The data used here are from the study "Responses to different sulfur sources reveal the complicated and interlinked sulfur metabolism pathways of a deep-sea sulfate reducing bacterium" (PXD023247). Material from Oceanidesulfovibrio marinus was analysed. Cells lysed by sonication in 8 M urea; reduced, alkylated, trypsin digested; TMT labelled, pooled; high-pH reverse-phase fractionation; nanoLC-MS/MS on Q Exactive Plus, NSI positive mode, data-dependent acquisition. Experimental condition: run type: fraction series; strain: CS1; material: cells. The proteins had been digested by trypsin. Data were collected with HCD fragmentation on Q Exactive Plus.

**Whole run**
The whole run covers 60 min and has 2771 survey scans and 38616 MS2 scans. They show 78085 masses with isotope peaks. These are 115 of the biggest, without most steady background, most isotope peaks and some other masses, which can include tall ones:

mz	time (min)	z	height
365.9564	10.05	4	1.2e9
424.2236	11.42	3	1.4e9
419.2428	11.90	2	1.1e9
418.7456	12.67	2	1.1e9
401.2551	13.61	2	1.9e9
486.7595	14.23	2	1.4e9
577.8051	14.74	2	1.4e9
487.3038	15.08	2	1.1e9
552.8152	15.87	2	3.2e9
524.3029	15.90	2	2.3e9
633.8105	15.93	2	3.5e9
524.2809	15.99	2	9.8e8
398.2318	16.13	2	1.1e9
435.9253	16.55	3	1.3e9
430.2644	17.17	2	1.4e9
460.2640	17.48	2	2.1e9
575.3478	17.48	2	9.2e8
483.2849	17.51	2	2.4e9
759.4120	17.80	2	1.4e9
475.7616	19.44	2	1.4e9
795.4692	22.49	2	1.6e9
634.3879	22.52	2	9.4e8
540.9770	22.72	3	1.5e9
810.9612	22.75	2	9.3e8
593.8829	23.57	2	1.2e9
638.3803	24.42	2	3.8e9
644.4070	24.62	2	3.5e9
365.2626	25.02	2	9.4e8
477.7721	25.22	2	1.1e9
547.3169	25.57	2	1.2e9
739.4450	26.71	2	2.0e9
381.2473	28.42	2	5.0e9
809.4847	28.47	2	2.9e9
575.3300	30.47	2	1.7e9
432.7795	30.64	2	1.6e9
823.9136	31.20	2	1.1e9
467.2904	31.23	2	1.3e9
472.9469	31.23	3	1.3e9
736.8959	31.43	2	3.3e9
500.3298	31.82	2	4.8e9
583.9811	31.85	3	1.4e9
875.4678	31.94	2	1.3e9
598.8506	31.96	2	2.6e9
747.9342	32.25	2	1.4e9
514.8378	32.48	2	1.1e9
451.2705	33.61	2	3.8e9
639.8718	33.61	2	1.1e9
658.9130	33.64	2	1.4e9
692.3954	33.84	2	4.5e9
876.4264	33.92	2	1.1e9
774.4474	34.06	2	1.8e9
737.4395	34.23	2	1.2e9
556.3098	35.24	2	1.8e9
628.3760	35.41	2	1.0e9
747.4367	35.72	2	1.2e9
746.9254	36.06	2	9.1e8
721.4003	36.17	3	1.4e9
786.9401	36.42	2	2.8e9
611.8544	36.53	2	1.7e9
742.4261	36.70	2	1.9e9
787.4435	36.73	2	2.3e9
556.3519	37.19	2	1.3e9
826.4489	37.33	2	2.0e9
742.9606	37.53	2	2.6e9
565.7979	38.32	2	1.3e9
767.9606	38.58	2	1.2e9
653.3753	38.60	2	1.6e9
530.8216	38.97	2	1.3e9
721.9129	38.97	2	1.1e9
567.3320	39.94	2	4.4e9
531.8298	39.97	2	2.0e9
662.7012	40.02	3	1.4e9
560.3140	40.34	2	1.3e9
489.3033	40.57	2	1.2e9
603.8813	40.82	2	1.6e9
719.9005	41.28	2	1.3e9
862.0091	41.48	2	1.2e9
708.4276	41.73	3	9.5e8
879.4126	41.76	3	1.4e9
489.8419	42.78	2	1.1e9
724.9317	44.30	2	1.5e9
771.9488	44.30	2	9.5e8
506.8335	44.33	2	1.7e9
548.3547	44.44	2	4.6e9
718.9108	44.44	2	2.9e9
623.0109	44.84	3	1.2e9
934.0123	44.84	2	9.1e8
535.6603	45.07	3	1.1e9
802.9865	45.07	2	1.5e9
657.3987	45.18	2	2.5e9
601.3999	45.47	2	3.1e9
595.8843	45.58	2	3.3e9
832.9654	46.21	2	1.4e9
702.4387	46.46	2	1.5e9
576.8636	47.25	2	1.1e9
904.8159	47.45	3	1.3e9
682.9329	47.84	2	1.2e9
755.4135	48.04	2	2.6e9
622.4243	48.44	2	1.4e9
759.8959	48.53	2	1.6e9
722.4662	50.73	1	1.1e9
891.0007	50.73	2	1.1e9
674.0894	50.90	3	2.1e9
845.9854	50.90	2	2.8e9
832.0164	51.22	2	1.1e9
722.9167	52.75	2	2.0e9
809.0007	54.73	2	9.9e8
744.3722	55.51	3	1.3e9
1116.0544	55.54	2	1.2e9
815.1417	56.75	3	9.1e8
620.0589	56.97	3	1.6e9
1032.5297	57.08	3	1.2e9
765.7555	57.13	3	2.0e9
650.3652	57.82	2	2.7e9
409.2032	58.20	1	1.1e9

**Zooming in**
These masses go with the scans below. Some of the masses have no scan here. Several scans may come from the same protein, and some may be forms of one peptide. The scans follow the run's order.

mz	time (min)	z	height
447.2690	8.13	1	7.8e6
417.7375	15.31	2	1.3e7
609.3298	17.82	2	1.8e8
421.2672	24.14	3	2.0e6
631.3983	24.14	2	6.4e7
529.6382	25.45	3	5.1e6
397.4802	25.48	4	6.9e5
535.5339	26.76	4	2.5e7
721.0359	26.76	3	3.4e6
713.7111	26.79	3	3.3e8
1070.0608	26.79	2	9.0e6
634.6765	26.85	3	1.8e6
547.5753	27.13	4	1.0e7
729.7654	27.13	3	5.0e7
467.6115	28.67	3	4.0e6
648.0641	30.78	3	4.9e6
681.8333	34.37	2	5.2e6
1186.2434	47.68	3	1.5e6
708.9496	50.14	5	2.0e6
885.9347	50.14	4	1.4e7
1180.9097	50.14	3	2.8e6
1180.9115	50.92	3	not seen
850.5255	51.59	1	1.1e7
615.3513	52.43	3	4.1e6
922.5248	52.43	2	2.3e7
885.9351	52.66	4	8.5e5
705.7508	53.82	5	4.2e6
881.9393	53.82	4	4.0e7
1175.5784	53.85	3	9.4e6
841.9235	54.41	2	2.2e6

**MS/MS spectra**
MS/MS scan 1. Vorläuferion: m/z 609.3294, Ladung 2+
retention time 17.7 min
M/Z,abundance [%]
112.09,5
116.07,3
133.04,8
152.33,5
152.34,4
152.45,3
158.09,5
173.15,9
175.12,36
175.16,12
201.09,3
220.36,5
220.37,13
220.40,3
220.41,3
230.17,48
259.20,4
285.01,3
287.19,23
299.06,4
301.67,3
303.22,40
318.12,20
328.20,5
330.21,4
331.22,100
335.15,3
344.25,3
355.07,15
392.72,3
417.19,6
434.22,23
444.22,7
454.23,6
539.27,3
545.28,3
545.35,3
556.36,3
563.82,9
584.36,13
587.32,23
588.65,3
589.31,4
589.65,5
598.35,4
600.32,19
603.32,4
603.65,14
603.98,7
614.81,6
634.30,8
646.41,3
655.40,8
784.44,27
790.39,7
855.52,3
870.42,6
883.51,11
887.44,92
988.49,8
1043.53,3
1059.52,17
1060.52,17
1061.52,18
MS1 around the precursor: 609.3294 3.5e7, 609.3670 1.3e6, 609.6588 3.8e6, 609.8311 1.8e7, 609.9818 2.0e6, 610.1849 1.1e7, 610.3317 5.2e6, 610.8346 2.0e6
Interpretation: [TMT6plex]-TPGVAEVC[Carbamidomethyl]R
Posterior probability: 99%
Ions assigned:
* 331.22 = b1
* 887.44 = y8
* 230.17 = whole tag
* 303.22 = a1
* 175.12 = y1
* 784.44 = b6
* 434.22 = y3
* 318.12 = y2-NH3
* 600.32 = parent-H2O++
* 584.36 = b4
* 883.51 = b7
* 133.04 = imm(C(cam))
* 634.30 = y5
* 655.40 = b5
* 790.39 = y7
* 444.22 = y8++
* 417.19 = y3-NH3
* 454.23 = int(PGVAE)
* 870.42 = y8-NH3
* 158.09 = y1-NH3
* 112.09 = imm(R-NH3)
* 556.36 = a4
* 1043.53 = b8
* 201.09 = int(AE)
* 335.15 = y2
* 855.52 = a7

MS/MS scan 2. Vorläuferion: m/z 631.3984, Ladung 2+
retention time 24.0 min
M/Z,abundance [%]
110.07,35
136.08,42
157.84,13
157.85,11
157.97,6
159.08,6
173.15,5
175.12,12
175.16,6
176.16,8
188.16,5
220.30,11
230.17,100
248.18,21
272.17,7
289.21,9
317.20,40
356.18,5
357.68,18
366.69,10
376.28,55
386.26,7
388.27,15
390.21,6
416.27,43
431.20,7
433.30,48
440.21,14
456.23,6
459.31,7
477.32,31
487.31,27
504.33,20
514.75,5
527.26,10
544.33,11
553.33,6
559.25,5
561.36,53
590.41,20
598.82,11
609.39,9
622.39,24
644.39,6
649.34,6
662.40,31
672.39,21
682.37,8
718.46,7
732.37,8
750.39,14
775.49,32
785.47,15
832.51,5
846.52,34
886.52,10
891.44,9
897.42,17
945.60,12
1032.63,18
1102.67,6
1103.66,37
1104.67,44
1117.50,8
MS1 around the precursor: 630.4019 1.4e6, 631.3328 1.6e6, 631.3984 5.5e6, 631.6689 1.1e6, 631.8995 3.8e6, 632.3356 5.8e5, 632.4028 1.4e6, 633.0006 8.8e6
Interpretation: [TMT6plex]-SVAGQLTK[TMT6plex]
Posterior probability: 99%
Ions assigned:
* 230.17 = whole tag
* 376.28 = y1
* 416.27 = b2
* 317.20 = b1
* 846.52 = y6
* 775.49 = y5
* 477.32 = y2
* 487.31 = b3
* 622.39 = parent-H2O++
* 672.39 = b5
* 590.41 = y3
* 785.47 = b6
* 388.27 = a2
* 945.60 = y7
* 544.33 = b4
* 886.52 = b7
* 289.21 = a1
* 459.31 = a3
* 718.46 = y4
* 644.39 = a5

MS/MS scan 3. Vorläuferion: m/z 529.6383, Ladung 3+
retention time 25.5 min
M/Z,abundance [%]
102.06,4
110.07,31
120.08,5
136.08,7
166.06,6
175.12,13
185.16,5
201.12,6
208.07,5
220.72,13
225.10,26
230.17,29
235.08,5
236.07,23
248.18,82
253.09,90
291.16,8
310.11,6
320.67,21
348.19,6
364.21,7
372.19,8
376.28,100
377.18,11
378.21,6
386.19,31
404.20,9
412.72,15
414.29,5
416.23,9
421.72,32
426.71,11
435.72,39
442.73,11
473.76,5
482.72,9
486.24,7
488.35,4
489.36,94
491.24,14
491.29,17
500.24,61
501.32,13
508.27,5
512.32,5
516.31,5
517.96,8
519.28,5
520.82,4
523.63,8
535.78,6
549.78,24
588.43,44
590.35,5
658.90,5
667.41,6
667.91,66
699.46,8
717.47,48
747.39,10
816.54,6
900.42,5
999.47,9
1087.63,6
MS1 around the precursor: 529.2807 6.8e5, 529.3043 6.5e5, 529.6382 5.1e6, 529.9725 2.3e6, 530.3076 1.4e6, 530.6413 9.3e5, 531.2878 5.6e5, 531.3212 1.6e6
Interpretation: [TMT6plex]-DHGTMVEVIK[TMT6plex]
Posterior probability: 99%
Ions assigned:
* 376.28 = y1
* 489.36 = y2
* 500.24 = b7++
* 717.47 = y4
* 588.43 = y3
* 435.72 = b6++
* 110.07 = imm(H)
* 386.19 = b5++
* 230.17 = whole tag
* 549.78 = b8++
* 320.67 = b4++
* 491.24 = b7-H2O++
* 426.71 = b6-H2O++
* 377.18 = b5-H2O++
* 999.47 = b7
* 699.46 = y4-H2O
* 523.63 = parent-H2O+++
* 1087.63 = y8-H2O
* 816.54 = y5
* 102.06 = imm(E)

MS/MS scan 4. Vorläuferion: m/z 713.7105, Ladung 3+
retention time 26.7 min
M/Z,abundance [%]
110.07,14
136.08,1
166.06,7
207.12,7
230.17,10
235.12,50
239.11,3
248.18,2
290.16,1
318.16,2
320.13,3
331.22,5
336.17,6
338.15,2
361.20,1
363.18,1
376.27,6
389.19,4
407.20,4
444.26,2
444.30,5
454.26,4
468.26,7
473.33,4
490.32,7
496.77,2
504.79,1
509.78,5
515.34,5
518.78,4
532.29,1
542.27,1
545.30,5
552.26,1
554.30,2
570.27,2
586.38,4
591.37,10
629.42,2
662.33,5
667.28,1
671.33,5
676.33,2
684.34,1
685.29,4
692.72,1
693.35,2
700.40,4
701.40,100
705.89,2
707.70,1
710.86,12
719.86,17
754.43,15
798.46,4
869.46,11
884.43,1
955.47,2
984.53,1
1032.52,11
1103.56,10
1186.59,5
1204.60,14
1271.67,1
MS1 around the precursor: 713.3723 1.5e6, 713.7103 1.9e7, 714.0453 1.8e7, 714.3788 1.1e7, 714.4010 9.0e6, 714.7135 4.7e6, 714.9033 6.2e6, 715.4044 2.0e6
Interpretation: [TMT6plex]-TIAADPHTAYDYTNK[TMT6plex]
Posterior probability: 99%
Ions assigned:
* 701.40 = b5
* 235.12 = int(PH)
* 719.86 = y10++
* 754.43 = y4
* 110.07 = imm(H)
* 1204.60 = y8
* 710.86 = y10-H2O++
* 869.46 = y5
* 1032.52 = y6
* 591.37 = y3
* 1103.56 = y7
* 230.17 = whole tag
* 490.32 = y2
* 468.26 = b7++
* 207.12 = int(PH-CO)
* 336.17 = int(PHT)
* 376.27 = y1
* 331.22 = b1
* 671.33 = y9++
* 662.33 = y9-H2O++
* 515.34 = b3
* 1186.59 = y8-H2O
* 444.30 = b2
* 545.30 = b9-H2O++
* 509.78 = b8-H2O++
* 586.38 = b4
* 685.29 = int(PHTAYD)
* 518.78 = b8++
* 798.46 = b6
* 407.20 = int(PHTA)
* 239.11 = int(HT)
* 318.16 = int(PHT-H2O)
* 554.30 = b9++
* 693.35 = b11++
* 570.27 = int(PHTAY)
* 136.08 = imm(Y)
* 707.70 = parent-H2O+++
* 684.34 = b11-H2O++

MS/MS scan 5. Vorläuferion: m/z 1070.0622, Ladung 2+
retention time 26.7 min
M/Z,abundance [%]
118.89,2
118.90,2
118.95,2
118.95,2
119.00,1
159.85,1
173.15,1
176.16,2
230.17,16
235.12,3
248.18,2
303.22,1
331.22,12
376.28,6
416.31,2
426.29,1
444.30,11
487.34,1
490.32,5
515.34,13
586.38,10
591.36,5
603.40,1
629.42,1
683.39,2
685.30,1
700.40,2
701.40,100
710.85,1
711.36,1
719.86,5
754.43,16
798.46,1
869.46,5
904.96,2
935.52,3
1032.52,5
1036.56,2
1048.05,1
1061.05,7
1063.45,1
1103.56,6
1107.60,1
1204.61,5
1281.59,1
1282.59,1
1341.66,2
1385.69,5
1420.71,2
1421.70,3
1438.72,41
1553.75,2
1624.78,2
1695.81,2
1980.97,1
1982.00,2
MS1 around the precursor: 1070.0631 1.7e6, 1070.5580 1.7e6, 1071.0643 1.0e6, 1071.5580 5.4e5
Same neutral mass as scan 4, in a different charge state and at about the same time. The peaks in common include scan 4's y2, y3, y4, y5, y6, y7, y8 and y10++.
Interpretation: [TMT6plex]-TIAADPHTAYDYTNK[TMT6plex]
Posterior probability: 99%
Ions assigned:
* 701.40 = b5
* 1438.72 = y10
* 754.43 = y4
* 230.17 = whole tag
* 515.34 = b3
* 331.22 = b1
* 444.30 = b2
* 586.38 = b4
* 1061.05 = parent-H2O++
* 1103.56 = y7
* 376.28 = y1
* 490.32 = y2
* 1204.61 = y8
* 719.86 = y10++
* 1385.69 = b11
* 1032.52 = y6
* 869.46 = y5
* 591.36 = y3
* 235.12 = int(PH)
* 935.52 = b7
* 1421.70 = y10-H2O 13C
* 416.31 = a2
* 1420.71 = y10-H2O
* 1036.56 = b8
* 1695.81 = y13
* 1341.66 = y9
* 683.39 = b5-H2O
* 904.96 = y14++
* 1553.75 = y11
* 1624.78 = y12
* 303.22 = a1
* 1107.60 = b9
* 711.36 = y10-H2O++ 13C
* 710.85 = y10-H2O++
* 685.30 = int(PHTAYD)
* 426.29 = b2-H2O
* 487.34 = a3
* 798.46 = b6

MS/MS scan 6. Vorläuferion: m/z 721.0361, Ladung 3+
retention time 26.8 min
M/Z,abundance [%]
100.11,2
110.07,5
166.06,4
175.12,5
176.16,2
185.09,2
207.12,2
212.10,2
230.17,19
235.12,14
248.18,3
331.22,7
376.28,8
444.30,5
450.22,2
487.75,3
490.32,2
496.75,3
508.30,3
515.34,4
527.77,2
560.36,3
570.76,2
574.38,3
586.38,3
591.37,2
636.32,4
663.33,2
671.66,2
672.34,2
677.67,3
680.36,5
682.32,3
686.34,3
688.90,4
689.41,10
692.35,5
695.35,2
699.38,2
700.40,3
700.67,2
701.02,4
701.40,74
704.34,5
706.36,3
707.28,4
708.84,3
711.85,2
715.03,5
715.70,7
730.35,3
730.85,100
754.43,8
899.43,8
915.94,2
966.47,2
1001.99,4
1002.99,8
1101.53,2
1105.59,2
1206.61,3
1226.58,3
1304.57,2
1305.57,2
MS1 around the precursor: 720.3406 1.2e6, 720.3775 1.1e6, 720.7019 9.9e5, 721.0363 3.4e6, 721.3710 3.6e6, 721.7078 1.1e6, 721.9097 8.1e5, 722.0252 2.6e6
Against scan 5, this peptide measures about 21.98 Da heavier. Shared peaks include that scan's b2, b3, b4, b5, y1, y2, y3 and y4. Shifted by that mass, divided by the ion's charge: scan 5's y8 to 1226.58, y10++ to 730.85, y14++ to 915.94.
Interpretation: [TMT6plex]-TIAADPHTAYDYTNK[TMT6plex] plus a sodium ion in place of a proton (+21.982 Da), site not determined
Posterior probability: 90%
Ions assigned:
* 730.85 = y10++
* 701.40 = b5
* 230.17 = whole tag
* 235.12 = int(PH)
* 754.43 = y4
* 376.28 = y1
* 331.22 = b1
* 715.03 = parent-H2O+++
* 704.34 = b11++
* 110.07 = imm(H)
* 444.30 = b2
* 515.34 = b3
* 707.28 = int(PHTAYD[Cation:Na])
* 586.38 = b4
* 682.32 = y9++
* 1226.58 = y8
* 915.94 = y14++
* 207.12 = int(PH-CO)
* 490.32 = y2
* 591.37 = y3

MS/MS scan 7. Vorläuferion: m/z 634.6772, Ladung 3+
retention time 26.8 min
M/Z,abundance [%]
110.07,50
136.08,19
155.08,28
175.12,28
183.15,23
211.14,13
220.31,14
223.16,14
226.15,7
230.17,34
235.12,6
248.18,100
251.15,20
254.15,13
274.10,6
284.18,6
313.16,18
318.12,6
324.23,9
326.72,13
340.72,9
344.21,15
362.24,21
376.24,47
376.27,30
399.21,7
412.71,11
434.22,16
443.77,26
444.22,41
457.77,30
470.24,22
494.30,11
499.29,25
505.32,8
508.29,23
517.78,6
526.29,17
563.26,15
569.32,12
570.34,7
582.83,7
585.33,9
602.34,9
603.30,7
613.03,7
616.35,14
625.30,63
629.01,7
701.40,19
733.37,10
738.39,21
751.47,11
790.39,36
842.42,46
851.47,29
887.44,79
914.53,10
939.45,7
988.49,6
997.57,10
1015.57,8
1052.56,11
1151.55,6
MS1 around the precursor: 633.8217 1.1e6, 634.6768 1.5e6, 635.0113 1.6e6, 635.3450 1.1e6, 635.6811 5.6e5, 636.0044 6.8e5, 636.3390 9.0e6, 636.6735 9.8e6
Relative to scan 1, this peptide measures about 684.37 Da heavier. Recurring here: that scan's y1, y3, y7, y8 and y8++. Moved by the same mass: scan 1's b1 to 1015.57 (b7 here).
Interpretation: [TMT6plex]-HLSLAYTPGVAEVC[Carbamidomethyl]R
Posterior probability: 99%
Ions assigned:
* 887.44 = y8
* 110.07 = imm(H)
* 376.24 = b5++
* 444.22 = y8++
* 790.39 = y7
* 230.17 = whole tag
* 457.77 = b6++
* 175.12 = y1
* 155.08 = int(PG)
* 499.29 = b7-H2O++
* 508.29 = b7++
* 136.08 = imm(Y)
* 434.22 = y3
* 563.26 = y4
* 254.15 = int(PGV)
* 751.47 = b5
* 733.37 = y6
* 997.57 = b7-H2O
* 914.53 = b6
* 340.72 = b4++
* 585.33 = b9++
* 1015.57 = b7
* 318.12 = y2-NH3
* 284.18 = b3++
* 1151.55 = y10
* 988.49 = y9

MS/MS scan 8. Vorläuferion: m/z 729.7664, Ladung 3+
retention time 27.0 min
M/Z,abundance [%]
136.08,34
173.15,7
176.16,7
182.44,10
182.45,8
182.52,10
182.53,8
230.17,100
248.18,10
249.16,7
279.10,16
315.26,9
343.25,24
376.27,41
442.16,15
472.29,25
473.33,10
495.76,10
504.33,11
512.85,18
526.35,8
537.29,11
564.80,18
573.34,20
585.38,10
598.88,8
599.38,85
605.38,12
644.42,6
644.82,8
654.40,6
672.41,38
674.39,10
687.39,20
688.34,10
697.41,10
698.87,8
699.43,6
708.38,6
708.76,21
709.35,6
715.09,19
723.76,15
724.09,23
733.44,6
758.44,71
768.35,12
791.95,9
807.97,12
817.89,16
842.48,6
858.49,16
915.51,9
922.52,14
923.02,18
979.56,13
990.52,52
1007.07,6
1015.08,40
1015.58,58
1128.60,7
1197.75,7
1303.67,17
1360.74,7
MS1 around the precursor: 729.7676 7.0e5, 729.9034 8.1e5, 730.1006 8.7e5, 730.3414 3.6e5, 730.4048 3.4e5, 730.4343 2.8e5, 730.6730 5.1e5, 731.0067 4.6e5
Interpretation: [TMT6plex]-LETVPAK[TMT6plex]PC[Carbamidomethyl]QTQK[TMT6plex]
Posterior probability: 99%
Ions assigned:
* 230.17 = whole tag
* 599.38 = b7++
* 758.44 = y9++
* 990.52 = y6
* 376.27 = y1
* 672.41 = b4
* 472.29 = b2
* 343.25 = b1
* 724.09 = parent-NH3+++
* 573.34 = b3
* 923.02 = y12++
* 858.49 = y11++
* 723.76 = parent-H2O+++
* 605.38 = y3
* 807.97 = y10++
* 504.33 = y2
* 495.76 = y6++
* 674.39 = y7++
* 315.26 = a1
* 791.95 = b10++
* 526.35 = int(PAK[TMT6plex])
* 1197.75 = b7
* 654.40 = b4-H2O
* 644.42 = a4
* 733.44 = y4
* 842.48 = b11++

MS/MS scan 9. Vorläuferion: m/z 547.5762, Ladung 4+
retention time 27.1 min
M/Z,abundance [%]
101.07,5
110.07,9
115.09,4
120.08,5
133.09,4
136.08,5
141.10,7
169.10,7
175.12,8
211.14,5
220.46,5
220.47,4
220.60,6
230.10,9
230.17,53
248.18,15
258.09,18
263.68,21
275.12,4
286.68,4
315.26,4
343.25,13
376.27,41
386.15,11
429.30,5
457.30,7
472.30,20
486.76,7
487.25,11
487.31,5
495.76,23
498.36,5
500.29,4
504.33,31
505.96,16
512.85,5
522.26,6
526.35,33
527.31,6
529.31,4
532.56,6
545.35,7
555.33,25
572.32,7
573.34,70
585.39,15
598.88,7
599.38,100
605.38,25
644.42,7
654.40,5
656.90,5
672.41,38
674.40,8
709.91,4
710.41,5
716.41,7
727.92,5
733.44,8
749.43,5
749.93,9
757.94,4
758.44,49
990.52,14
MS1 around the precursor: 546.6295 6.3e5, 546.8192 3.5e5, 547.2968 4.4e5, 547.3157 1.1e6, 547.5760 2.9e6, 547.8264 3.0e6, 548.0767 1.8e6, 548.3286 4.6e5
Same neutral mass as scan 8, in a different charge state and at about the same time. Shared peaks include that scan's y1, y2, y3, y4, y6, y6++, y7++ and y9++.
Interpretation: [TMT6plex]-LETVPAK[TMT6plex]PC[Carbamidomethyl]QTQK[TMT6plex]
Posterior probability: 99%
Ions assigned:
* 599.38 = b7++
* 573.34 = b3
* 230.17 = whole tag
* 758.44 = y9++
* 376.27 = y1
* 672.41 = b4
* 526.35 = int(PAK[TMT6plex])
* 504.33 = y2
* 605.38 = y3
* 555.33 = b3-H2O
* 495.76 = y6++
* 472.30 = b2
* 258.09 = int(PC[Carbamidomethyl])
* 505.96 = y9+++
* 990.52 = y6
* 343.25 = b1
* 386.15 = int(PC[Carbamidomethyl]Q)
* 487.25 = y6-NH3++
* 749.93 = y9-NH3++
* 230.10 = int(PC[Carbamidomethyl]-CO)
* 733.44 = y4
* 674.40 = y7++
* 644.42 = a4
* 169.10 = int(PA)
* 141.10 = int(PA-CO)
* 545.35 = a3
* 486.76 = y6-H2O++
* 716.41 = y4-NH3
* 101.07 = imm(Q)
* 749.43 = y9-H2O++
* 654.40 = b4-H2O
* 710.41 = y8++ 13C
* 487.31 = y2-NH3
* 429.30 = int(AK[TMT6plex])
* 727.92 = b9++
* 709.91 = y8++
* 315.26 = a1

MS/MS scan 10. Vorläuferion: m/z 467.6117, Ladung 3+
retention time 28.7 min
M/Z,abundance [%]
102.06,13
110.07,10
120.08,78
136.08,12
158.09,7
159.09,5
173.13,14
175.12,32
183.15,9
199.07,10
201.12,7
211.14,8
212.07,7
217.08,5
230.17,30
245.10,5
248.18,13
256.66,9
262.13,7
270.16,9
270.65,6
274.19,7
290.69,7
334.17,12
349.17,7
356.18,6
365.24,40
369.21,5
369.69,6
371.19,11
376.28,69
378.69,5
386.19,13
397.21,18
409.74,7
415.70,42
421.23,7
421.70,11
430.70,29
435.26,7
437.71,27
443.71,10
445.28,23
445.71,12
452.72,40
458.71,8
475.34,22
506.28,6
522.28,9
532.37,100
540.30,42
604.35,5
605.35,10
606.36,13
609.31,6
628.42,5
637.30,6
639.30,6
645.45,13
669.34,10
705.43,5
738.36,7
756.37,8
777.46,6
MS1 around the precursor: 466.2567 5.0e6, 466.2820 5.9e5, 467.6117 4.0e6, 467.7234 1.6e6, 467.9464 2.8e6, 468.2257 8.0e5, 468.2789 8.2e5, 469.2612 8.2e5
Interpretation: [TMT6plex]-FYESLGVK[TMT6plex]
Posterior probability: 99%
Ions assigned:
* 532.37 = y3
* 120.08 = imm(F)
* 376.28 = y1
* 540.30 = b2
* 230.17 = whole tag
* 475.34 = y2
* 645.45 = y4
* 102.06 = imm(E)
* 136.08 = imm(Y)
* 669.34 = b3
* 756.37 = b4
* 738.36 = b4-H2O
* 628.42 = y4-NH3

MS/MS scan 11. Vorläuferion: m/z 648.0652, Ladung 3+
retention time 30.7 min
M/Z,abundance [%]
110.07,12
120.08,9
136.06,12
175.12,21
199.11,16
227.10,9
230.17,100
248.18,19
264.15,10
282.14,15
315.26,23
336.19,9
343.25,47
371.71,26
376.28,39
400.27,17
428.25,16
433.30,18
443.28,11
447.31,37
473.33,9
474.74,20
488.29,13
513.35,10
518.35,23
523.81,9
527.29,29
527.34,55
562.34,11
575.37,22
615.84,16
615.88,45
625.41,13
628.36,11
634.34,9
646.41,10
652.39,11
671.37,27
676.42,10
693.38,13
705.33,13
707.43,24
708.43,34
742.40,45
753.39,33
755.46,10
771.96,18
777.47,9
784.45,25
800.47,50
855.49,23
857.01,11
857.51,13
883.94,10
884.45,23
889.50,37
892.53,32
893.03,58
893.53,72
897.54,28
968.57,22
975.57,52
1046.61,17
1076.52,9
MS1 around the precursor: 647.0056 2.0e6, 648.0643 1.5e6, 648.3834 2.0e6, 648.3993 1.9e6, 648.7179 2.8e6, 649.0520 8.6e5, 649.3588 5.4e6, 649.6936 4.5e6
Interpretation: [TMT6plex]-IGPAAGK[TMT6plex]PVMEGK[TMT6plex]
Posterior probability: 99%
Ions assigned:
* 230.17 = whole tag
* 527.34 = b7++
* 800.47 = y12++
* 343.25 = b1
* 376.28 = y1
* 889.50 = y6
* 315.26 = a1
* 433.30 = y2
* 771.96 = y11++
* 400.27 = b2
* 625.41 = b9++
* 693.38 = y4
* 562.34 = y3
* 652.39 = y8++

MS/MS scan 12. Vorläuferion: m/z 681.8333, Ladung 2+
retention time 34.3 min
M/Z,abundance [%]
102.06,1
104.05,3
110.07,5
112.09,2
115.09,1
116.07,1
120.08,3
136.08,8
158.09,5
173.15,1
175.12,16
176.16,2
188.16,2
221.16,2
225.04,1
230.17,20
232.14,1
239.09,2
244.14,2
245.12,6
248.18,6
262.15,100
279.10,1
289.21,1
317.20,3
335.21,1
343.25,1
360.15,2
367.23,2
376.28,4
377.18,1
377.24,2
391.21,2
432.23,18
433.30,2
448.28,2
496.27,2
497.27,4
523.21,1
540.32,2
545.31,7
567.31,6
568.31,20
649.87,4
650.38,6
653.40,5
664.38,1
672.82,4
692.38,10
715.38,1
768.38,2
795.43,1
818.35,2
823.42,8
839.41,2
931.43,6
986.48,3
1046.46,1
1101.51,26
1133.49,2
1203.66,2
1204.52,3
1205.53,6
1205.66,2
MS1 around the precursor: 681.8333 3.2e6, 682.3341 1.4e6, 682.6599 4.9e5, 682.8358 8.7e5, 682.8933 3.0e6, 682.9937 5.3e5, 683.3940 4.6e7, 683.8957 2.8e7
Interpretation: [TMT6plex]-SN[Deamidated]IFMYDSR
Posterior probability: 99%
Ions assigned:
* 262.15 = y2
* 1101.51 = b7
* 230.17 = whole tag
* 432.23 = b2
* 175.12 = y1
* 692.38 = b4
* 823.42 = b5
* 136.08 = imm(Y)
* 545.31 = b3
* 931.43 = y7
* 245.12 = y2-NH3
* 158.09 = y1-NH3
* 672.82 = parent-H2O++
* 120.08 = imm(F)
* 317.20 = b1
* 986.48 = b6
* 104.05 = imm(M)
* 360.15 = y3-NH3
* 112.09 = imm(R-NH3)
* 818.35 = y6
* 244.14 = y2-H2O
* 795.43 = a5
* 289.21 = a1
* 377.18 = y3
* 523.21 = y4-NH3
* 1046.46 = y8
* 279.10 = int(YD)

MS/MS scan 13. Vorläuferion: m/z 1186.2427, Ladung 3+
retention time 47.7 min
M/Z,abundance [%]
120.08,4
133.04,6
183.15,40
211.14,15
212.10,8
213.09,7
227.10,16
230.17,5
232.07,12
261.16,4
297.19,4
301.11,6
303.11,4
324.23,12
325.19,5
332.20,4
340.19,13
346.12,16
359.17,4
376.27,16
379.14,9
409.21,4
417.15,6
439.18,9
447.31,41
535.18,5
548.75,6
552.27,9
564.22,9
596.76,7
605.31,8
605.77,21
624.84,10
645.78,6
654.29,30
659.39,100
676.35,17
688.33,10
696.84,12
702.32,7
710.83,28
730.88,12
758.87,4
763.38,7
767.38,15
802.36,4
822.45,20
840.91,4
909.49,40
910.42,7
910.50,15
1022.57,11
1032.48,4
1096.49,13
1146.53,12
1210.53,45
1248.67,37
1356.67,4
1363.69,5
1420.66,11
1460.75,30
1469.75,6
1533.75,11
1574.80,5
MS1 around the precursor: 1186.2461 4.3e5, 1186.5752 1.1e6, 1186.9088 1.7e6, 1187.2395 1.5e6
Interpretation: [TMT6plex]-EM[Oxidation]VASM[Oxidation]GENPIIFAC[Carbamidomethyl]ANPDPEISYPDAK[TMT6plex]
Posterior probability: 99%
Ions assigned:
* 659.39 = y4
* 1210.53 = b9
* 447.31 = y2
* 183.15 = int(PI-CO)
* 909.49 = y6
* 1248.67 = y9
* 1460.75 = y11
* 822.45 = y5
* 676.35 = b4
* 346.12 = int(C[Carbamidomethyl]AN)
* 227.10 = int(PE)
* 376.27 = y1
* 211.14 = int(PI)
* 340.19 = int(PEI)
* 1096.49 = b8
* 232.07 = int(AC[Carbamidomethyl])
* 730.88 = y11++
* 1146.53 = b9-CH4SO
* 324.23 = int(PII)
* 1533.75 = b12
* 1420.66 = b11
* 1022.57 = y7
* 624.84 = y9++
* 439.18 = int(PDPE)
* 552.27 = int(PDPEI)
* 379.14 = int(FAC[Carbamidomethyl])
* 212.10 = int(NP)
* 605.31 = b3
* 213.09 = int(PD)
* 910.42 = b6
* 763.38 = b5
* 133.04 = imm(C(cam))
* 301.11 = int(GEN)
* 1469.75 = b12-CH4SO
* 417.15 = int(AC[Carbamidomethyl]AN)
* 230.17 = whole tag
* 1363.69 = y10
* 325.19 = int(NPI)
* 1574.80 = y12
* 1356.67 = b11-CH4SO
* 120.08 = imm(F)
* 1032.48 = b8-CH4SO
* 303.11 = int(AC[Carbamidomethyl]A)
* 261.16 = int(IF)
* 332.20 = int(IFA)

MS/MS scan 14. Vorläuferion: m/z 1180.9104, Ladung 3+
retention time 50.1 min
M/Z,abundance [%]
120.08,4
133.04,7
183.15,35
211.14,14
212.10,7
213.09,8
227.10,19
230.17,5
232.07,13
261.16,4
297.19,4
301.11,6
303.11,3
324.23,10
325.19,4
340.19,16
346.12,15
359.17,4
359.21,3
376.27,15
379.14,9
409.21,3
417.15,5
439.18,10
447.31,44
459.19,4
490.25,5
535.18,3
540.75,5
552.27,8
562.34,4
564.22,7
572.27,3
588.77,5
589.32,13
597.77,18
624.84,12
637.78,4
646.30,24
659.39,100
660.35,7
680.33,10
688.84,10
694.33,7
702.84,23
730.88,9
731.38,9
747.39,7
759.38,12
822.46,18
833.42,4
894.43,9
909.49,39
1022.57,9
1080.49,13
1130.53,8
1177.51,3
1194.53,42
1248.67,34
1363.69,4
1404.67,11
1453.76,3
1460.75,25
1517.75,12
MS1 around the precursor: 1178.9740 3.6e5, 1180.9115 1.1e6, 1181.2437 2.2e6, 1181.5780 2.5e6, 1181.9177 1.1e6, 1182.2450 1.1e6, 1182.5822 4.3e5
Relative to scan 13, the neutral mass is about 16.00 Da lighter. Recurring here: that scan's y5, y6, y7, y9, y9++, y10, y11 and y11++. Shifted by that mass: that scan's b3 to 589.32, b5 to 747.39, b6 to 894.43, b8 to 1080.49, b9 to 1194.53.
Interpretation: [TMT6plex]-EMVASM[Oxidation]GENPIIFAC[Carbamidomethyl]ANPDPEISYPDAK[TMT6plex]
Posterior probability: 99%
Ions assigned:
* 659.39 = y4
* 447.31 = y2
* 1194.53 = b9
* 909.49 = y6
* 183.15 = int(PI-CO)
* 1248.67 = y9
* 1460.75 = y11
* 227.10 = int(PE)
* 822.46 = y5
* 340.19 = int(PEI)
* 346.12 = int(C[Carbamidomethyl]AN)
* 376.27 = y1
* 211.14 = int(PI)
* 1080.49 = b8
* 232.07 = int(AC[Carbamidomethyl])
* 589.32 = b3
* 624.84 = y9++
* 1517.75 = b12
* 1404.67 = b11
* 439.18 = int(PDPE)
* 324.23 = int(PII)
* 1022.57 = y7
* 894.43 = b6
* 379.14 = int(FAC[Carbamidomethyl])
* 731.38 = y11++ 13C
* 730.88 = y11++
* 1130.53 = b9-CH4SO
* 213.09 = int(PD)
* 552.27 = int(PDPEI)
* 133.04 = imm(C(cam))
* 212.10 = int(NP)
* 747.39 = b5
* 301.11 = int(GEN)
* 417.15 = int(AC[Carbamidomethyl]AN)
* 230.17 = whole tag
* 490.25 = b2
* 325.19 = int(NPI)
* 1363.69 = y10
* 562.34 = y3
* 261.16 = int(IF)
* 120.08 = imm(F)
* 359.21 = b1
* 1177.51 = b9-NH3
* 1453.76 = b12-CH4SO
* 303.11 = int(AC[Carbamidomethyl]A)

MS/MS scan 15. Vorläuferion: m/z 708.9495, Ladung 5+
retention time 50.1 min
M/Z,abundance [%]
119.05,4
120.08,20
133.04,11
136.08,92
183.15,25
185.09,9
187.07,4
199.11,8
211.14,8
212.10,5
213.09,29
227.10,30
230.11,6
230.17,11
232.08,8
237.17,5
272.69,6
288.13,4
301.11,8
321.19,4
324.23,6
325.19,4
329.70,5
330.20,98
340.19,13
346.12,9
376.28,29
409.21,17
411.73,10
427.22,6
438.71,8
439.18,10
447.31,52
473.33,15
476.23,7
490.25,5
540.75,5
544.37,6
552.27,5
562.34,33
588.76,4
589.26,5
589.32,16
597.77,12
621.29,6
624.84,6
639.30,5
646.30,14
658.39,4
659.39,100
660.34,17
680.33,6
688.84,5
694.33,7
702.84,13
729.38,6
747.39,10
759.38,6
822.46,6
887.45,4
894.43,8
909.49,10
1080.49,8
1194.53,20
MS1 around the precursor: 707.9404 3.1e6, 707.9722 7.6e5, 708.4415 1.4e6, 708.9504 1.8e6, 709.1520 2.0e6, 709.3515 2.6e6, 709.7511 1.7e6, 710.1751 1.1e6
The same neutral mass as scan 14, at another charge and at about the same time. Shared peaks include scan 14's b9, y1, y2, y3, y4, y5, y6 and y9++.
Interpretation: [TMT6plex]-EMVASM[Oxidation]GENPIIFAC[Carbamidomethyl]ANPDPEISYPDAK[TMT6plex]
Posterior probability: 90%
Ions assigned:
* 659.39 = y4
* 330.20 = y4++
* 136.08 = imm(Y)
* 447.31 = y2
* 562.34 = y3
* 227.10 = int(PE)
* 376.28 = y1
* 213.09 = int(PD)
* 183.15 = int(PI-CO)
* 1194.53 = b9
* 120.08 = imm(F)
* 589.32 = b3
* 340.19 = int(PEI)
* 230.17 = whole tag
* 133.04 = imm(C(cam))
* 909.49 = y6
* 411.73 = y5++
* 439.18 = int(PDPE)
* 747.39 = b5
* 185.09 = int(PD-CO)
* 346.12 = int(C[Carbamidomethyl]AN)
* 211.14 = int(PI)
* 301.11 = int(GEN)
* 199.11 = int(PE-CO)
* 894.43 = b6
* 1080.49 = b8
* 232.08 = int(AC[Carbamidomethyl])
* 624.84 = y9++
* 822.46 = y5
* 729.38 = b5-H2O
* 324.23 = int(PII)
* 427.22 = int(PEIS)
* 212.10 = int(NP)
* 490.25 = b2
* 552.27 = int(PDPEI)
* 639.30 = int(PDPEIS)
* 187.07 = int(GE)
* 321.19 = y4-H2O++
* 887.45 = b7-CH4SO
* 325.19 = int(NPI)

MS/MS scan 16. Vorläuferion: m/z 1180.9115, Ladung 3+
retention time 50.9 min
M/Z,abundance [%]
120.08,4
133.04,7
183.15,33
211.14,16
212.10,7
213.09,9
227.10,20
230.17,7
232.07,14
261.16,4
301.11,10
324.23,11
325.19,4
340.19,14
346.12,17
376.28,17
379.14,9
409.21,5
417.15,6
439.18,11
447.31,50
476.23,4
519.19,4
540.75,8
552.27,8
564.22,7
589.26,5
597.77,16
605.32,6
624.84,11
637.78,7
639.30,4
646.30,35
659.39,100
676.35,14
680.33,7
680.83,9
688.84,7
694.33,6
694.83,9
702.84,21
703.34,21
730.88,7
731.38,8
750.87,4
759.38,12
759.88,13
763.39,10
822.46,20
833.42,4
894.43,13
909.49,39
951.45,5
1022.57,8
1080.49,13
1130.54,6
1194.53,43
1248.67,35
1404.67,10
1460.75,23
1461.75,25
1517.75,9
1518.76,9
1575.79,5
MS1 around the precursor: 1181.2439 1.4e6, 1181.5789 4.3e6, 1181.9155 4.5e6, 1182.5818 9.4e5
The same neutral mass as scan 15, in a different charge state. A modification may sit on another residue here, which would move the fragments between the two sites. Recurring here: scan 15's b8, b9, y1, y2, y4, y5, y6 and y9++.
Interpretation: [TMT6plex]-EM[Oxidation]VASMGENPIIFAC[Carbamidomethyl]ANPDPEISYPDAK[TMT6plex]
Posterior probability: 99%
Ions assigned:
* 659.39 = y4
* 447.31 = y2
* 1194.53 = b9
* 909.49 = y6
* 1248.67 = y9
* 183.15 = int(PI-CO)
* 1461.75 = y11 13C
* 1460.75 = y11
* 227.10 = int(PE)
* 822.46 = y5
* 376.28 = y1
* 346.12 = int(C[Carbamidomethyl]AN)
* 211.14 = int(PI)
* 340.19 = int(PEI)
* 676.35 = b4
* 232.07 = int(AC[Carbamidomethyl])
* 1080.49 = b8
* 894.43 = b6
* 624.84 = y9++
* 439.18 = int(PDPE)
* 324.23 = int(PII)
* 1404.67 = b11
* 763.39 = b5
* 301.11 = int(GEN)
* 1518.76 = b12 13C
* 1517.75 = b12
* 379.14 = int(FAC[Carbamidomethyl])
* 213.09 = int(PD)
* 1022.57 = y7
* 731.38 = y11++ 13C
* 552.27 = int(PDPEI)
* 730.88 = y11++
* 133.04 = imm(C(cam))
* 212.10 = int(NP)
* 230.17 = whole tag
* 1130.54 = b9-CH4SO
* 417.15 = int(AC[Carbamidomethyl]AN)
* 605.32 = b3
* 951.45 = b7
* 325.19 = int(NPI)
* 120.08 = imm(F)
* 261.16 = int(IF)
* 639.30 = int(PDPEIS)

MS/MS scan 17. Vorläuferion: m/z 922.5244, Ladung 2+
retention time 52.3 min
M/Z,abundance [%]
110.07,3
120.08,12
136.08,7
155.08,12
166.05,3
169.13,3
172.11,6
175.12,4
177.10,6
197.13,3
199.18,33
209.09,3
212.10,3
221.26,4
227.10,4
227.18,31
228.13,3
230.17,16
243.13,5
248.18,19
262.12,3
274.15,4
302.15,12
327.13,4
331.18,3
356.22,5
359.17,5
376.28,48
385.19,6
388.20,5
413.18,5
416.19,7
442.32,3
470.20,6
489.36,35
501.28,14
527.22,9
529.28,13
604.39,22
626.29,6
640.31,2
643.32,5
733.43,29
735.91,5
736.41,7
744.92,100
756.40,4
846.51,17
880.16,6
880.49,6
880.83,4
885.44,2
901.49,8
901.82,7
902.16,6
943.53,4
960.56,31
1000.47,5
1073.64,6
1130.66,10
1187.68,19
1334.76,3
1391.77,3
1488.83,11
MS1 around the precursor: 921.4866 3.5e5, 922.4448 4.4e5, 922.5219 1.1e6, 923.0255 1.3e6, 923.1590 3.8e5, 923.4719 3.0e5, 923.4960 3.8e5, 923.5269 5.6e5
Interpretation: LLEPGFGGINLEDIK[TMT6plex]
Posterior probability: 99%
Ions assigned:
* 744.92 = y12++
* 376.28 = y1
* 489.36 = y2
* 199.18 = a2
* 227.18 = b2
* 960.56 = y6
* 733.43 = y4
* 604.39 = y3
* 1187.68 = y9
* 846.51 = y5
* 230.17 = whole tag
* 529.28 = int(PGFGGI)
* 155.08 = int(PG)
* 302.15 = int(PGF)
* 120.08 = imm(F)
* 1488.83 = y12
* 1130.66 = y8
* 736.41 = y12-NH3++
* 416.19 = int(PGFGG)
* 1073.64 = y7
* 243.13 = int(LE)
* 735.91 = y12-H2O++
* 356.22 = b3
* 359.17 = int(PGFG)
* 227.10 = int(EP)
* 943.53 = y6-NH3
* 1334.76 = y10
* 209.09 = int(EP-H2O)
* 1391.77 = y11
* 228.13 = int(IN)
* 262.12 = int(GFG)

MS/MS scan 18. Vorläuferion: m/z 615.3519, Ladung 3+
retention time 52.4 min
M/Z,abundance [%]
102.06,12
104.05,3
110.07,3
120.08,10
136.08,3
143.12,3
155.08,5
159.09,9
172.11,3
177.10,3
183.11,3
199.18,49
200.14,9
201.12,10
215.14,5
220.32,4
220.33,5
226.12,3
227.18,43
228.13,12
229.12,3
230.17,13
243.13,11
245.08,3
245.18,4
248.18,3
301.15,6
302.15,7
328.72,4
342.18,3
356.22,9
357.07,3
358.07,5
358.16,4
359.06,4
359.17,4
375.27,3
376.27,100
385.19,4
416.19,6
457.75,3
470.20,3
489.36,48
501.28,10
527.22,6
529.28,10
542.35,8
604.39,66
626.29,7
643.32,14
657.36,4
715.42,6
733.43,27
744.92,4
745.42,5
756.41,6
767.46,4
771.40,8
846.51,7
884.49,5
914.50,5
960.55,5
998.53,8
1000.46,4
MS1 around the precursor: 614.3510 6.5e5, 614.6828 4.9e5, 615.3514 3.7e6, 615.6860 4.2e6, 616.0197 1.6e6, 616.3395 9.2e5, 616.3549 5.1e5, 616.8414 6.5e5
The same neutral mass as scan 17, at another charge and at about the same time. The peaks in common include that scan's b3, y1, y2, y3, y4, y5, y6 and y12++.
Interpretation: LLEPGFGGINLEDIK[TMT6plex]
Posterior probability: 99%
Ions assigned:
* 376.27 = y1
* 604.39 = y3
* 199.18 = a2
* 489.36 = y2
* 227.18 = b2
* 733.43 = y4
* 230.17 = whole tag
* 102.06 = imm(E)
* 228.13 = int(IN)
* 243.13 = int(LE)
* 120.08 = imm(F)
* 529.28 = int(PGFGGI)
* 201.12 = int(DI-CO)
* 200.14 = int(IN-CO)
* 356.22 = b3
* 998.53 = b10
* 771.40 = b8
* 846.51 = y5
* 302.15 = int(PGF)
* 715.42 = y4-H2O
* 416.19 = int(PGFGG)
* 155.08 = int(PG)
* 745.42 = y12++ 13C
* 215.14 = int(LE-CO)
* 884.49 = b9
* 960.55 = y6
* 744.92 = y12++
* 657.36 = b6
* 359.17 = int(PGFG)
* 358.16 = int(LED)
* 245.18 = y2++
* 342.18 = int(GGIN)
* 245.08 = int(ED)
* 229.12 = int(DI)

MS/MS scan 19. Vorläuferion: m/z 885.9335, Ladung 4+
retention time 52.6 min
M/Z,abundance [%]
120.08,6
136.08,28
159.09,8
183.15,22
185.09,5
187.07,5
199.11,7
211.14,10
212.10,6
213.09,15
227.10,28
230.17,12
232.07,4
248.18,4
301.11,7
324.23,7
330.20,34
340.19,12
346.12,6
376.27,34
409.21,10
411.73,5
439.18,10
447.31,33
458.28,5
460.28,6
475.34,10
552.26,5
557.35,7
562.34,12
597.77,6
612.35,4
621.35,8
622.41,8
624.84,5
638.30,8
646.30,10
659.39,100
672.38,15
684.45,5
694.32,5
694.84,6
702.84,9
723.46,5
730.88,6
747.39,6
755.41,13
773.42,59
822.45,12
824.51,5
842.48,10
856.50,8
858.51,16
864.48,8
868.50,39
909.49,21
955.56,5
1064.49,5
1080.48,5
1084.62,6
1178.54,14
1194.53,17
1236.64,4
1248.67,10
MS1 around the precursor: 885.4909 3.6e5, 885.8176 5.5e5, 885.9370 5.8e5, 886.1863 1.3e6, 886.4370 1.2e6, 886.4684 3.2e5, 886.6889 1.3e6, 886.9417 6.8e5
Same neutral mass as scan 14, at another charge, but 2 min later. The peaks in common include that scan's y2, y3, y4, y5, y6, y9, y9++ and y11++.
Interpretation: [TMT6plex]-EMVASM[Oxidation]GENPIIFAC[Carbamidomethyl]ANPDPEISYPDAK[TMT6plex]
Posterior probability: 85%
Alternatives: [TMT6plex]-EM[Oxidation]VASMGENPIIFAC[Carbamidomethyl]ANPDPEISYPDAK[TMT6plex], probability 5%
Ions assigned for the first candidate:
* 659.39 = y4
* 330.20 = y4++
* 376.27 = y1
* 447.31 = y2
* 136.08 = imm(Y)
* 227.10 = int(PE)
* 183.15 = int(PI-CO)
* 909.49 = y6
* 1194.53 = b9
* 213.09 = int(PD)
* 340.19 = int(PEI)
* 822.45 = y5
* 230.17 = whole tag
* 562.34 = y3
* 1248.67 = y9
* 211.14 = int(PI)
* 439.18 = int(PDPE)
* 301.11 = int(GEN)
* 199.11 = int(PE-CO)
* 324.23 = int(PII)
* 747.39 = b5
* 120.08 = imm(F)
* 212.10 = int(NP)
* 346.12 = int(C[Carbamidomethyl]AN)
* 730.88 = y11++
* 411.73 = y5++
* 624.84 = y9++
* 552.26 = int(PDPEI)
* 187.07 = int(GE)
* 185.09 = int(PD-CO)
* 1080.48 = b8
* 232.07 = int(AC[Carbamidomethyl])

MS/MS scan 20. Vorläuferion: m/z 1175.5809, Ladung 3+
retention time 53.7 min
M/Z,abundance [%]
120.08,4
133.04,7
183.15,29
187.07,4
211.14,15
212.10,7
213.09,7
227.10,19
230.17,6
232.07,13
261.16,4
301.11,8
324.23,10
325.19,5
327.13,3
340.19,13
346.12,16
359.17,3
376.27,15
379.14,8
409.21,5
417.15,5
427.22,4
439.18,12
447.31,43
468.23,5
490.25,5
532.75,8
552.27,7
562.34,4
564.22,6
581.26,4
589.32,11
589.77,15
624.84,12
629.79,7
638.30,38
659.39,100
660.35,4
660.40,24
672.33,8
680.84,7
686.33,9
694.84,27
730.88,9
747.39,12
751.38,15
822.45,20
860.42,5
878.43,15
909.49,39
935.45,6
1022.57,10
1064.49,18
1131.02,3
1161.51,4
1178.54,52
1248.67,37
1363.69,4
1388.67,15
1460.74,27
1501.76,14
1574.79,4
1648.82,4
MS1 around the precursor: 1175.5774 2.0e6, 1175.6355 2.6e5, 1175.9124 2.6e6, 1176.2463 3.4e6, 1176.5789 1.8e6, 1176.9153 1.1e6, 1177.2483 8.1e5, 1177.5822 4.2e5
Relative to scan 19, the neutral mass is about 15.98 Da lighter. The peaks in common include scan 19's y2, y3, y4, y5, y6, y9, y9++ and y11++. Moved by the same mass: that scan's b8 to 1064.49, b9 to 1178.54.
Interpretation: [TMT6plex]-EMVASMGENPIIFAC[Carbamidomethyl]ANPDPEISYPDAK[TMT6plex]
Posterior probability: 99%
Ions assigned:
* 659.39 = y4
* 1178.54 = b9
* 447.31 = y2
* 909.49 = y6
* 1248.67 = y9
* 183.15 = int(PI-CO)
* 1460.74 = y11
* 822.45 = y5
* 227.10 = int(PE)
* 1064.49 = b8
* 346.12 = int(C[Carbamidomethyl]AN)
* 878.43 = b6
* 211.14 = int(PI)
* 376.27 = y1
* 1388.67 = b11
* 1501.76 = b12
* 340.19 = int(PEI)
* 232.07 = int(AC[Carbamidomethyl])
* 747.39 = b5
* 439.18 = int(PDPE)
* 624.84 = y9++
* 589.32 = b3
* 324.23 = int(PII)
* 1022.57 = y7
* 730.88 = y11++
* 379.14 = int(FAC[Carbamidomethyl])
* 301.11 = int(GEN)
* 552.27 = int(PDPEI)
* 133.04 = imm(C(cam))
* 213.09 = int(PD)
* 212.10 = int(NP)
* 935.45 = b7
* 230.17 = whole tag
* 860.42 = b6-H2O
* 417.15 = int(AC[Carbamidomethyl]AN)
* 490.25 = b2
* 325.19 = int(NPI)
* 187.07 = int(GE)
* 261.16 = int(IF)
* 120.08 = imm(F)
* 1363.69 = y10
* 1574.79 = y12
* 562.34 = y3
* 1648.82 = b13
* 1161.51 = b9-NH3
* 427.22 = int(PEIS)
* 327.13 = int(NPD)

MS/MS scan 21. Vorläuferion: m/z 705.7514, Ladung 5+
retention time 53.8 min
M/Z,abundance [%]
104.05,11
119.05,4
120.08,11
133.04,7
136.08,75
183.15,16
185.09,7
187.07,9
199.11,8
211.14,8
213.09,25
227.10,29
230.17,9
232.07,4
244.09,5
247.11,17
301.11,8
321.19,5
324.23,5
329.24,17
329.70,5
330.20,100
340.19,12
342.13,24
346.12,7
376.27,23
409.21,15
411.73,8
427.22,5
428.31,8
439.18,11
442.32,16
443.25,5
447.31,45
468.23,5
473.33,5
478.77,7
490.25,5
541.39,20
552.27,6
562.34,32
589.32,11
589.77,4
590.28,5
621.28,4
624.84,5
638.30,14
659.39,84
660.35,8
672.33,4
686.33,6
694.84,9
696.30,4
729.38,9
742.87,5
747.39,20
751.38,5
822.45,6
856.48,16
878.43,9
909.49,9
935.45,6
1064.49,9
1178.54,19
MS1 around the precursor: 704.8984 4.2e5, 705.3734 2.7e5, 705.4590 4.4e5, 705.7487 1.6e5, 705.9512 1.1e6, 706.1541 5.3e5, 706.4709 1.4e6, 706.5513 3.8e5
The same neutral mass as scan 20, in a different charge state and at about the same time. Shared peaks include that scan's b9, y1, y2, y3, y4, y5, y6 and y9++.
Interpretation: [TMT6plex]-EMVASMGENPIIFAC[Carbamidomethyl]ANPDPEISYPDAK[TMT6plex]
Posterior probability: 99%
Ions assigned:
* 330.20 = y4++
* 659.39 = y4
* 136.08 = imm(Y)
* 447.31 = y2
* 562.34 = y3
* 227.10 = int(PE)
* 213.09 = int(PD)
* 342.13 = int(DPE)
* 376.27 = y1
* 747.39 = b5
* 1178.54 = b9
* 183.15 = int(PI-CO)
* 340.19 = int(PEI)
* 104.05 = imm(M)
* 589.32 = b3
* 120.08 = imm(F)
* 439.18 = int(PDPE)
* 909.49 = y6
* 878.43 = b6
* 1064.49 = b8
* 729.38 = b5-H2O
* 187.07 = int(GE)
* 230.17 = whole tag
* 660.35 = b4
* 411.73 = y5++
* 301.11 = int(GEN)
* 211.14 = int(PI)
* 199.11 = int(PE-CO)
* 133.04 = imm(C(cam))
* 185.09 = int(PD-CO)
* 346.12 = int(C[Carbamidomethyl]AN)
* 935.45 = b7
* 552.27 = int(PDPEI)
* 822.45 = y5
* 324.23 = int(PII)
* 490.25 = b2
* 590.28 = int(PEISY)
* 427.22 = int(PEIS)
* 244.09 = int(EN)
* 321.19 = y4-H2O++
* 624.84 = y9++
* 232.07 = int(AC[Carbamidomethyl])

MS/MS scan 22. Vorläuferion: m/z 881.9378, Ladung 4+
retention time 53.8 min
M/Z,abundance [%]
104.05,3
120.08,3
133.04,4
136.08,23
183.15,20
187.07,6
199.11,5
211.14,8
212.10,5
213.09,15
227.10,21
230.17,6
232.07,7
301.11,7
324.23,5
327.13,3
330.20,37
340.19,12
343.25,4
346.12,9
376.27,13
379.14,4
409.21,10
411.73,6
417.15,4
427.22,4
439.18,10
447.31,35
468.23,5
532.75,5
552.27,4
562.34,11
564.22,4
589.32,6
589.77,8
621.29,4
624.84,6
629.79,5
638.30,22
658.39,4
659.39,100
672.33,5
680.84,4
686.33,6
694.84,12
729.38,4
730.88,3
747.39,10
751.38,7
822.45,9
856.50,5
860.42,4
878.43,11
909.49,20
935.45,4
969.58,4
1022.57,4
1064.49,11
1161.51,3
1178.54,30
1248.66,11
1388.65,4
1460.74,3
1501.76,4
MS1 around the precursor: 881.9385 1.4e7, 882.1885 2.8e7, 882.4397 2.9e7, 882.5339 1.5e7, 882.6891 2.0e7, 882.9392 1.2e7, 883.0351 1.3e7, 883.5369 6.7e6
The same neutral mass as scan 20, in a different charge state and at about the same time. Shared peaks include that scan's y4, y5, y6, y7, y9, y9++, y11 and y11++.
Interpretation: [TMT6plex]-EMVASMGENPIIFAC[Carbamidomethyl]ANPDPEISYPDAK[TMT6plex]
Posterior probability: 99%
Ions assigned:
* 659.39 = y4
* 330.20 = y4++
* 447.31 = y2
* 1178.54 = b9
* 136.08 = imm(Y)
* 227.10 = int(PE)
* 909.49 = y6
* 183.15 = int(PI-CO)
* 213.09 = int(PD)
* 376.27 = y1
* 340.19 = int(PEI)
* 562.34 = y3
* 878.43 = b6
* 1064.49 = b8
* 1248.66 = y9
* 747.39 = b5
* 439.18 = int(PDPE)
* 346.12 = int(C[Carbamidomethyl]AN)
* 822.45 = y5
* 211.14 = int(PI)
* 301.11 = int(GEN)
* 232.07 = int(AC[Carbamidomethyl])
* 624.84 = y9++
* 230.17 = whole tag
* 187.07 = int(GE)
* 589.32 = b3
* 411.73 = y5++
* 324.23 = int(PII)
* 212.10 = int(NP)
* 199.11 = int(PE-CO)
* 935.45 = b7
* 1501.76 = b12
* 552.27 = int(PDPEI)
* 860.42 = b6-H2O
* 729.38 = b5-H2O
* 379.14 = int(FAC[Carbamidomethyl])
* 417.15 = int(AC[Carbamidomethyl]AN)
* 427.22 = int(PEIS)
* 1022.57 = y7
* 133.04 = imm(C(cam))
* 730.88 = y11++
* 104.05 = imm(M)
* 1460.74 = y11
* 120.08 = imm(F)
* 1161.51 = b9-NH3
* 327.13 = int(NPD)

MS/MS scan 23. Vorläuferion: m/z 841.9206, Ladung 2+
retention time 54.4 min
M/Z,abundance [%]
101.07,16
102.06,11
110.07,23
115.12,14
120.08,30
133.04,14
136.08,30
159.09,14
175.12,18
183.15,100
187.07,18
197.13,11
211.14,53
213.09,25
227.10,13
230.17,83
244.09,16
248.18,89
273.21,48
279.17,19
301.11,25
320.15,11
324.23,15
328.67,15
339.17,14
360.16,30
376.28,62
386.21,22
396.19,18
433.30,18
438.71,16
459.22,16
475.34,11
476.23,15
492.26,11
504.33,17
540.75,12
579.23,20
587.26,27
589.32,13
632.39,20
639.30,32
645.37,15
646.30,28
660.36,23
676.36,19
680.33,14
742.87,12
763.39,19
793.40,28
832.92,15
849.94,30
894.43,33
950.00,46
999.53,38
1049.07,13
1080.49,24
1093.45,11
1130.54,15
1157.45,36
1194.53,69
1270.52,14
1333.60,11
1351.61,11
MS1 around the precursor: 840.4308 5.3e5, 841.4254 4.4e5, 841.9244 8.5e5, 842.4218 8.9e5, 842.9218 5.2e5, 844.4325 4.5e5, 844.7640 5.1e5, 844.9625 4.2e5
Interpretation: [TMT6plex]-EMVASM[Oxidation]GENPIIF
Posterior probability: 45%
Alternatives: [TMT6plex]-EM[Oxidation]VASMGENPIIF, probability 35%
Ions assigned for the first candidate:
* 230.17 = whole tag
* 1194.53 = b9
* 894.43 = b6
* 120.08 = imm(F)
* 1080.49 = b8
* 660.36 = b4
* 279.17 = y2
* 832.92 = parent-H2O++
* 1130.54 = b9-CH4SO
* 589.32 = b3
* 102.06 = imm(E)

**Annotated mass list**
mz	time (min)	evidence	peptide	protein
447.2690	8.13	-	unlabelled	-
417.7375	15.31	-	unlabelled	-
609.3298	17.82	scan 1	[TMT6plex]-TPGVAEVC[Carbamidomethyl]R	Malate dehydrogenase (A0ABX6NIA6)
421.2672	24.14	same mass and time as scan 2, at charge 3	[TMT6plex]-SVAGQLTK[TMT6plex]	Malate dehydrogenase (A0ABX6NIA6)
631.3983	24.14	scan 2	[TMT6plex]-SVAGQLTK[TMT6plex]	Malate dehydrogenase (A0ABX6NIA6)
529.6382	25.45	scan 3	[TMT6plex]-DHGTMVEVIK[TMT6plex]	Malate dehydrogenase (A0ABX6NIA6)
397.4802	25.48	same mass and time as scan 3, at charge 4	[TMT6plex]-DHGTMVEVIK[TMT6plex]	Malate dehydrogenase (A0ABX6NIA6)
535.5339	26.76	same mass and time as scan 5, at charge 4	[TMT6plex]-TIAADPHTAYDYTNK[TMT6plex]	Malate dehydrogenase (A0ABX6NIA6)
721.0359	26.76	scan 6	[TMT6plex]-TIAADPHTAYDYTNK[TMT6plex] with a sodium ion in place of a proton (+21.982 Da); the site is not settled	Malate dehydrogenase (A0ABX6NIA6)
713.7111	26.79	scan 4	[TMT6plex]-TIAADPHTAYDYTNK[TMT6plex]	Malate dehydrogenase (A0ABX6NIA6)
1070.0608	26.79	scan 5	[TMT6plex]-TIAADPHTAYDYTNK[TMT6plex]	Malate dehydrogenase (A0ABX6NIA6)
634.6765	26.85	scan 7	[TMT6plex]-HLSLAYTPGVAEVC[Carbamidomethyl]R	Malate dehydrogenase (A0ABX6NIA6)
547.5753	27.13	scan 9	[TMT6plex]-LETVPAK[TMT6plex]PC[Carbamidomethyl]QTQK[TMT6plex]	Malate dehydrogenase (A0ABX6NIA6)
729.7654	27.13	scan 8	[TMT6plex]-LETVPAK[TMT6plex]PC[Carbamidomethyl]QTQK[TMT6plex]	Malate dehydrogenase (A0ABX6NIA6)
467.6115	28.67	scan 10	[TMT6plex]-FYESLGVK[TMT6plex]	Malate dehydrogenase (A0ABX6NIA6)
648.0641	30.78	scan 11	[TMT6plex]-IGPAAGK[TMT6plex]PVMEGK[TMT6plex]	Malate dehydrogenase (A0ABX6NIA6)
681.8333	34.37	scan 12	[TMT6plex]-SN[Deamidated]IFMYDSR	Malate dehydrogenase (A0ABX6NIA6)
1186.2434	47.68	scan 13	[TMT6plex]-EM[Oxidation]VASM[Oxidation]GENPIIFAC[Carbamidomethyl]ANPDPEISYPDAK[TMT6plex]	Malate dehydrogenase (A0ABX6NIA6)
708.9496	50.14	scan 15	[TMT6plex]-EMVASM[Oxidation]GENPIIFAC[Carbamidomethyl]ANPDPEISYPDAK[TMT6plex]	Malate dehydrogenase (A0ABX6NIA6)
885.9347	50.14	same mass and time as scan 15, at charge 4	[TMT6plex]-EMVASM[Oxidation]GENPIIFAC[Carbamidomethyl]ANPDPEISYPDAK[TMT6plex]	Malate dehydrogenase (A0ABX6NIA6)
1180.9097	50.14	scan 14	[TMT6plex]-EMVASM[Oxidation]GENPIIFAC[Carbamidomethyl]ANPDPEISYPDAK[TMT6plex]	Malate dehydrogenase (A0ABX6NIA6)
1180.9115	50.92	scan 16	[TMT6plex]-EM[Oxidation]VASMGENPIIFAC[Carbamidomethyl]ANPDPEISYPDAK[TMT6plex]	Malate dehydrogenase (A0ABX6NIA6)
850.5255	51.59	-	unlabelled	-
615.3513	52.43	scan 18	LLEPGFGGINLEDIK[TMT6plex]	Malate dehydrogenase (A0ABX6NIA6)
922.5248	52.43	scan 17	LLEPGFGGINLEDIK[TMT6plex]	Malate dehydrogenase (A0ABX6NIA6)
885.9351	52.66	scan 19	[TMT6plex]-EMVASM[Oxidation]GENPIIFAC[Carbamidomethyl]ANPDPEISYPDAK[TMT6plex] (site uncertain)	Malate dehydrogenase (A0ABX6NIA6)
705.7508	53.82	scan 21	[TMT6plex]-EMVASMGENPIIFAC[Carbamidomethyl]ANPDPEISYPDAK[TMT6plex]	Malate dehydrogenase (A0ABX6NIA6)
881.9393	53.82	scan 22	[TMT6plex]-EMVASMGENPIIFAC[Carbamidomethyl]ANPDPEISYPDAK[TMT6plex]	Malate dehydrogenase (A0ABX6NIA6)
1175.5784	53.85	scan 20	[TMT6plex]-EMVASMGENPIIFAC[Carbamidomethyl]ANPDPEISYPDAK[TMT6plex]	Malate dehydrogenase (A0ABX6NIA6)
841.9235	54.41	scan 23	[TMT6plex]-EMVASM[Oxidation]GENPIIF (only a guess)	Malate dehydrogenase (A0ABX6NIA6), if the peptide is right

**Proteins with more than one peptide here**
- Scans 1, 2, 3, 4, 5, 6, 7, 8, 9, 10, 11, 12, 13, 14, 15, 16, 17, 18, 19, 20, 21 and 22: 11 peptides of Malate dehydrogenase (E8L03_13895, A0ABX6NIA6). These scans cover residues 21-63, 82-94, 125-139, 205-212, 214-222, 244-253 and 262-297 of its 440 residues. Scan 23 may belong here too.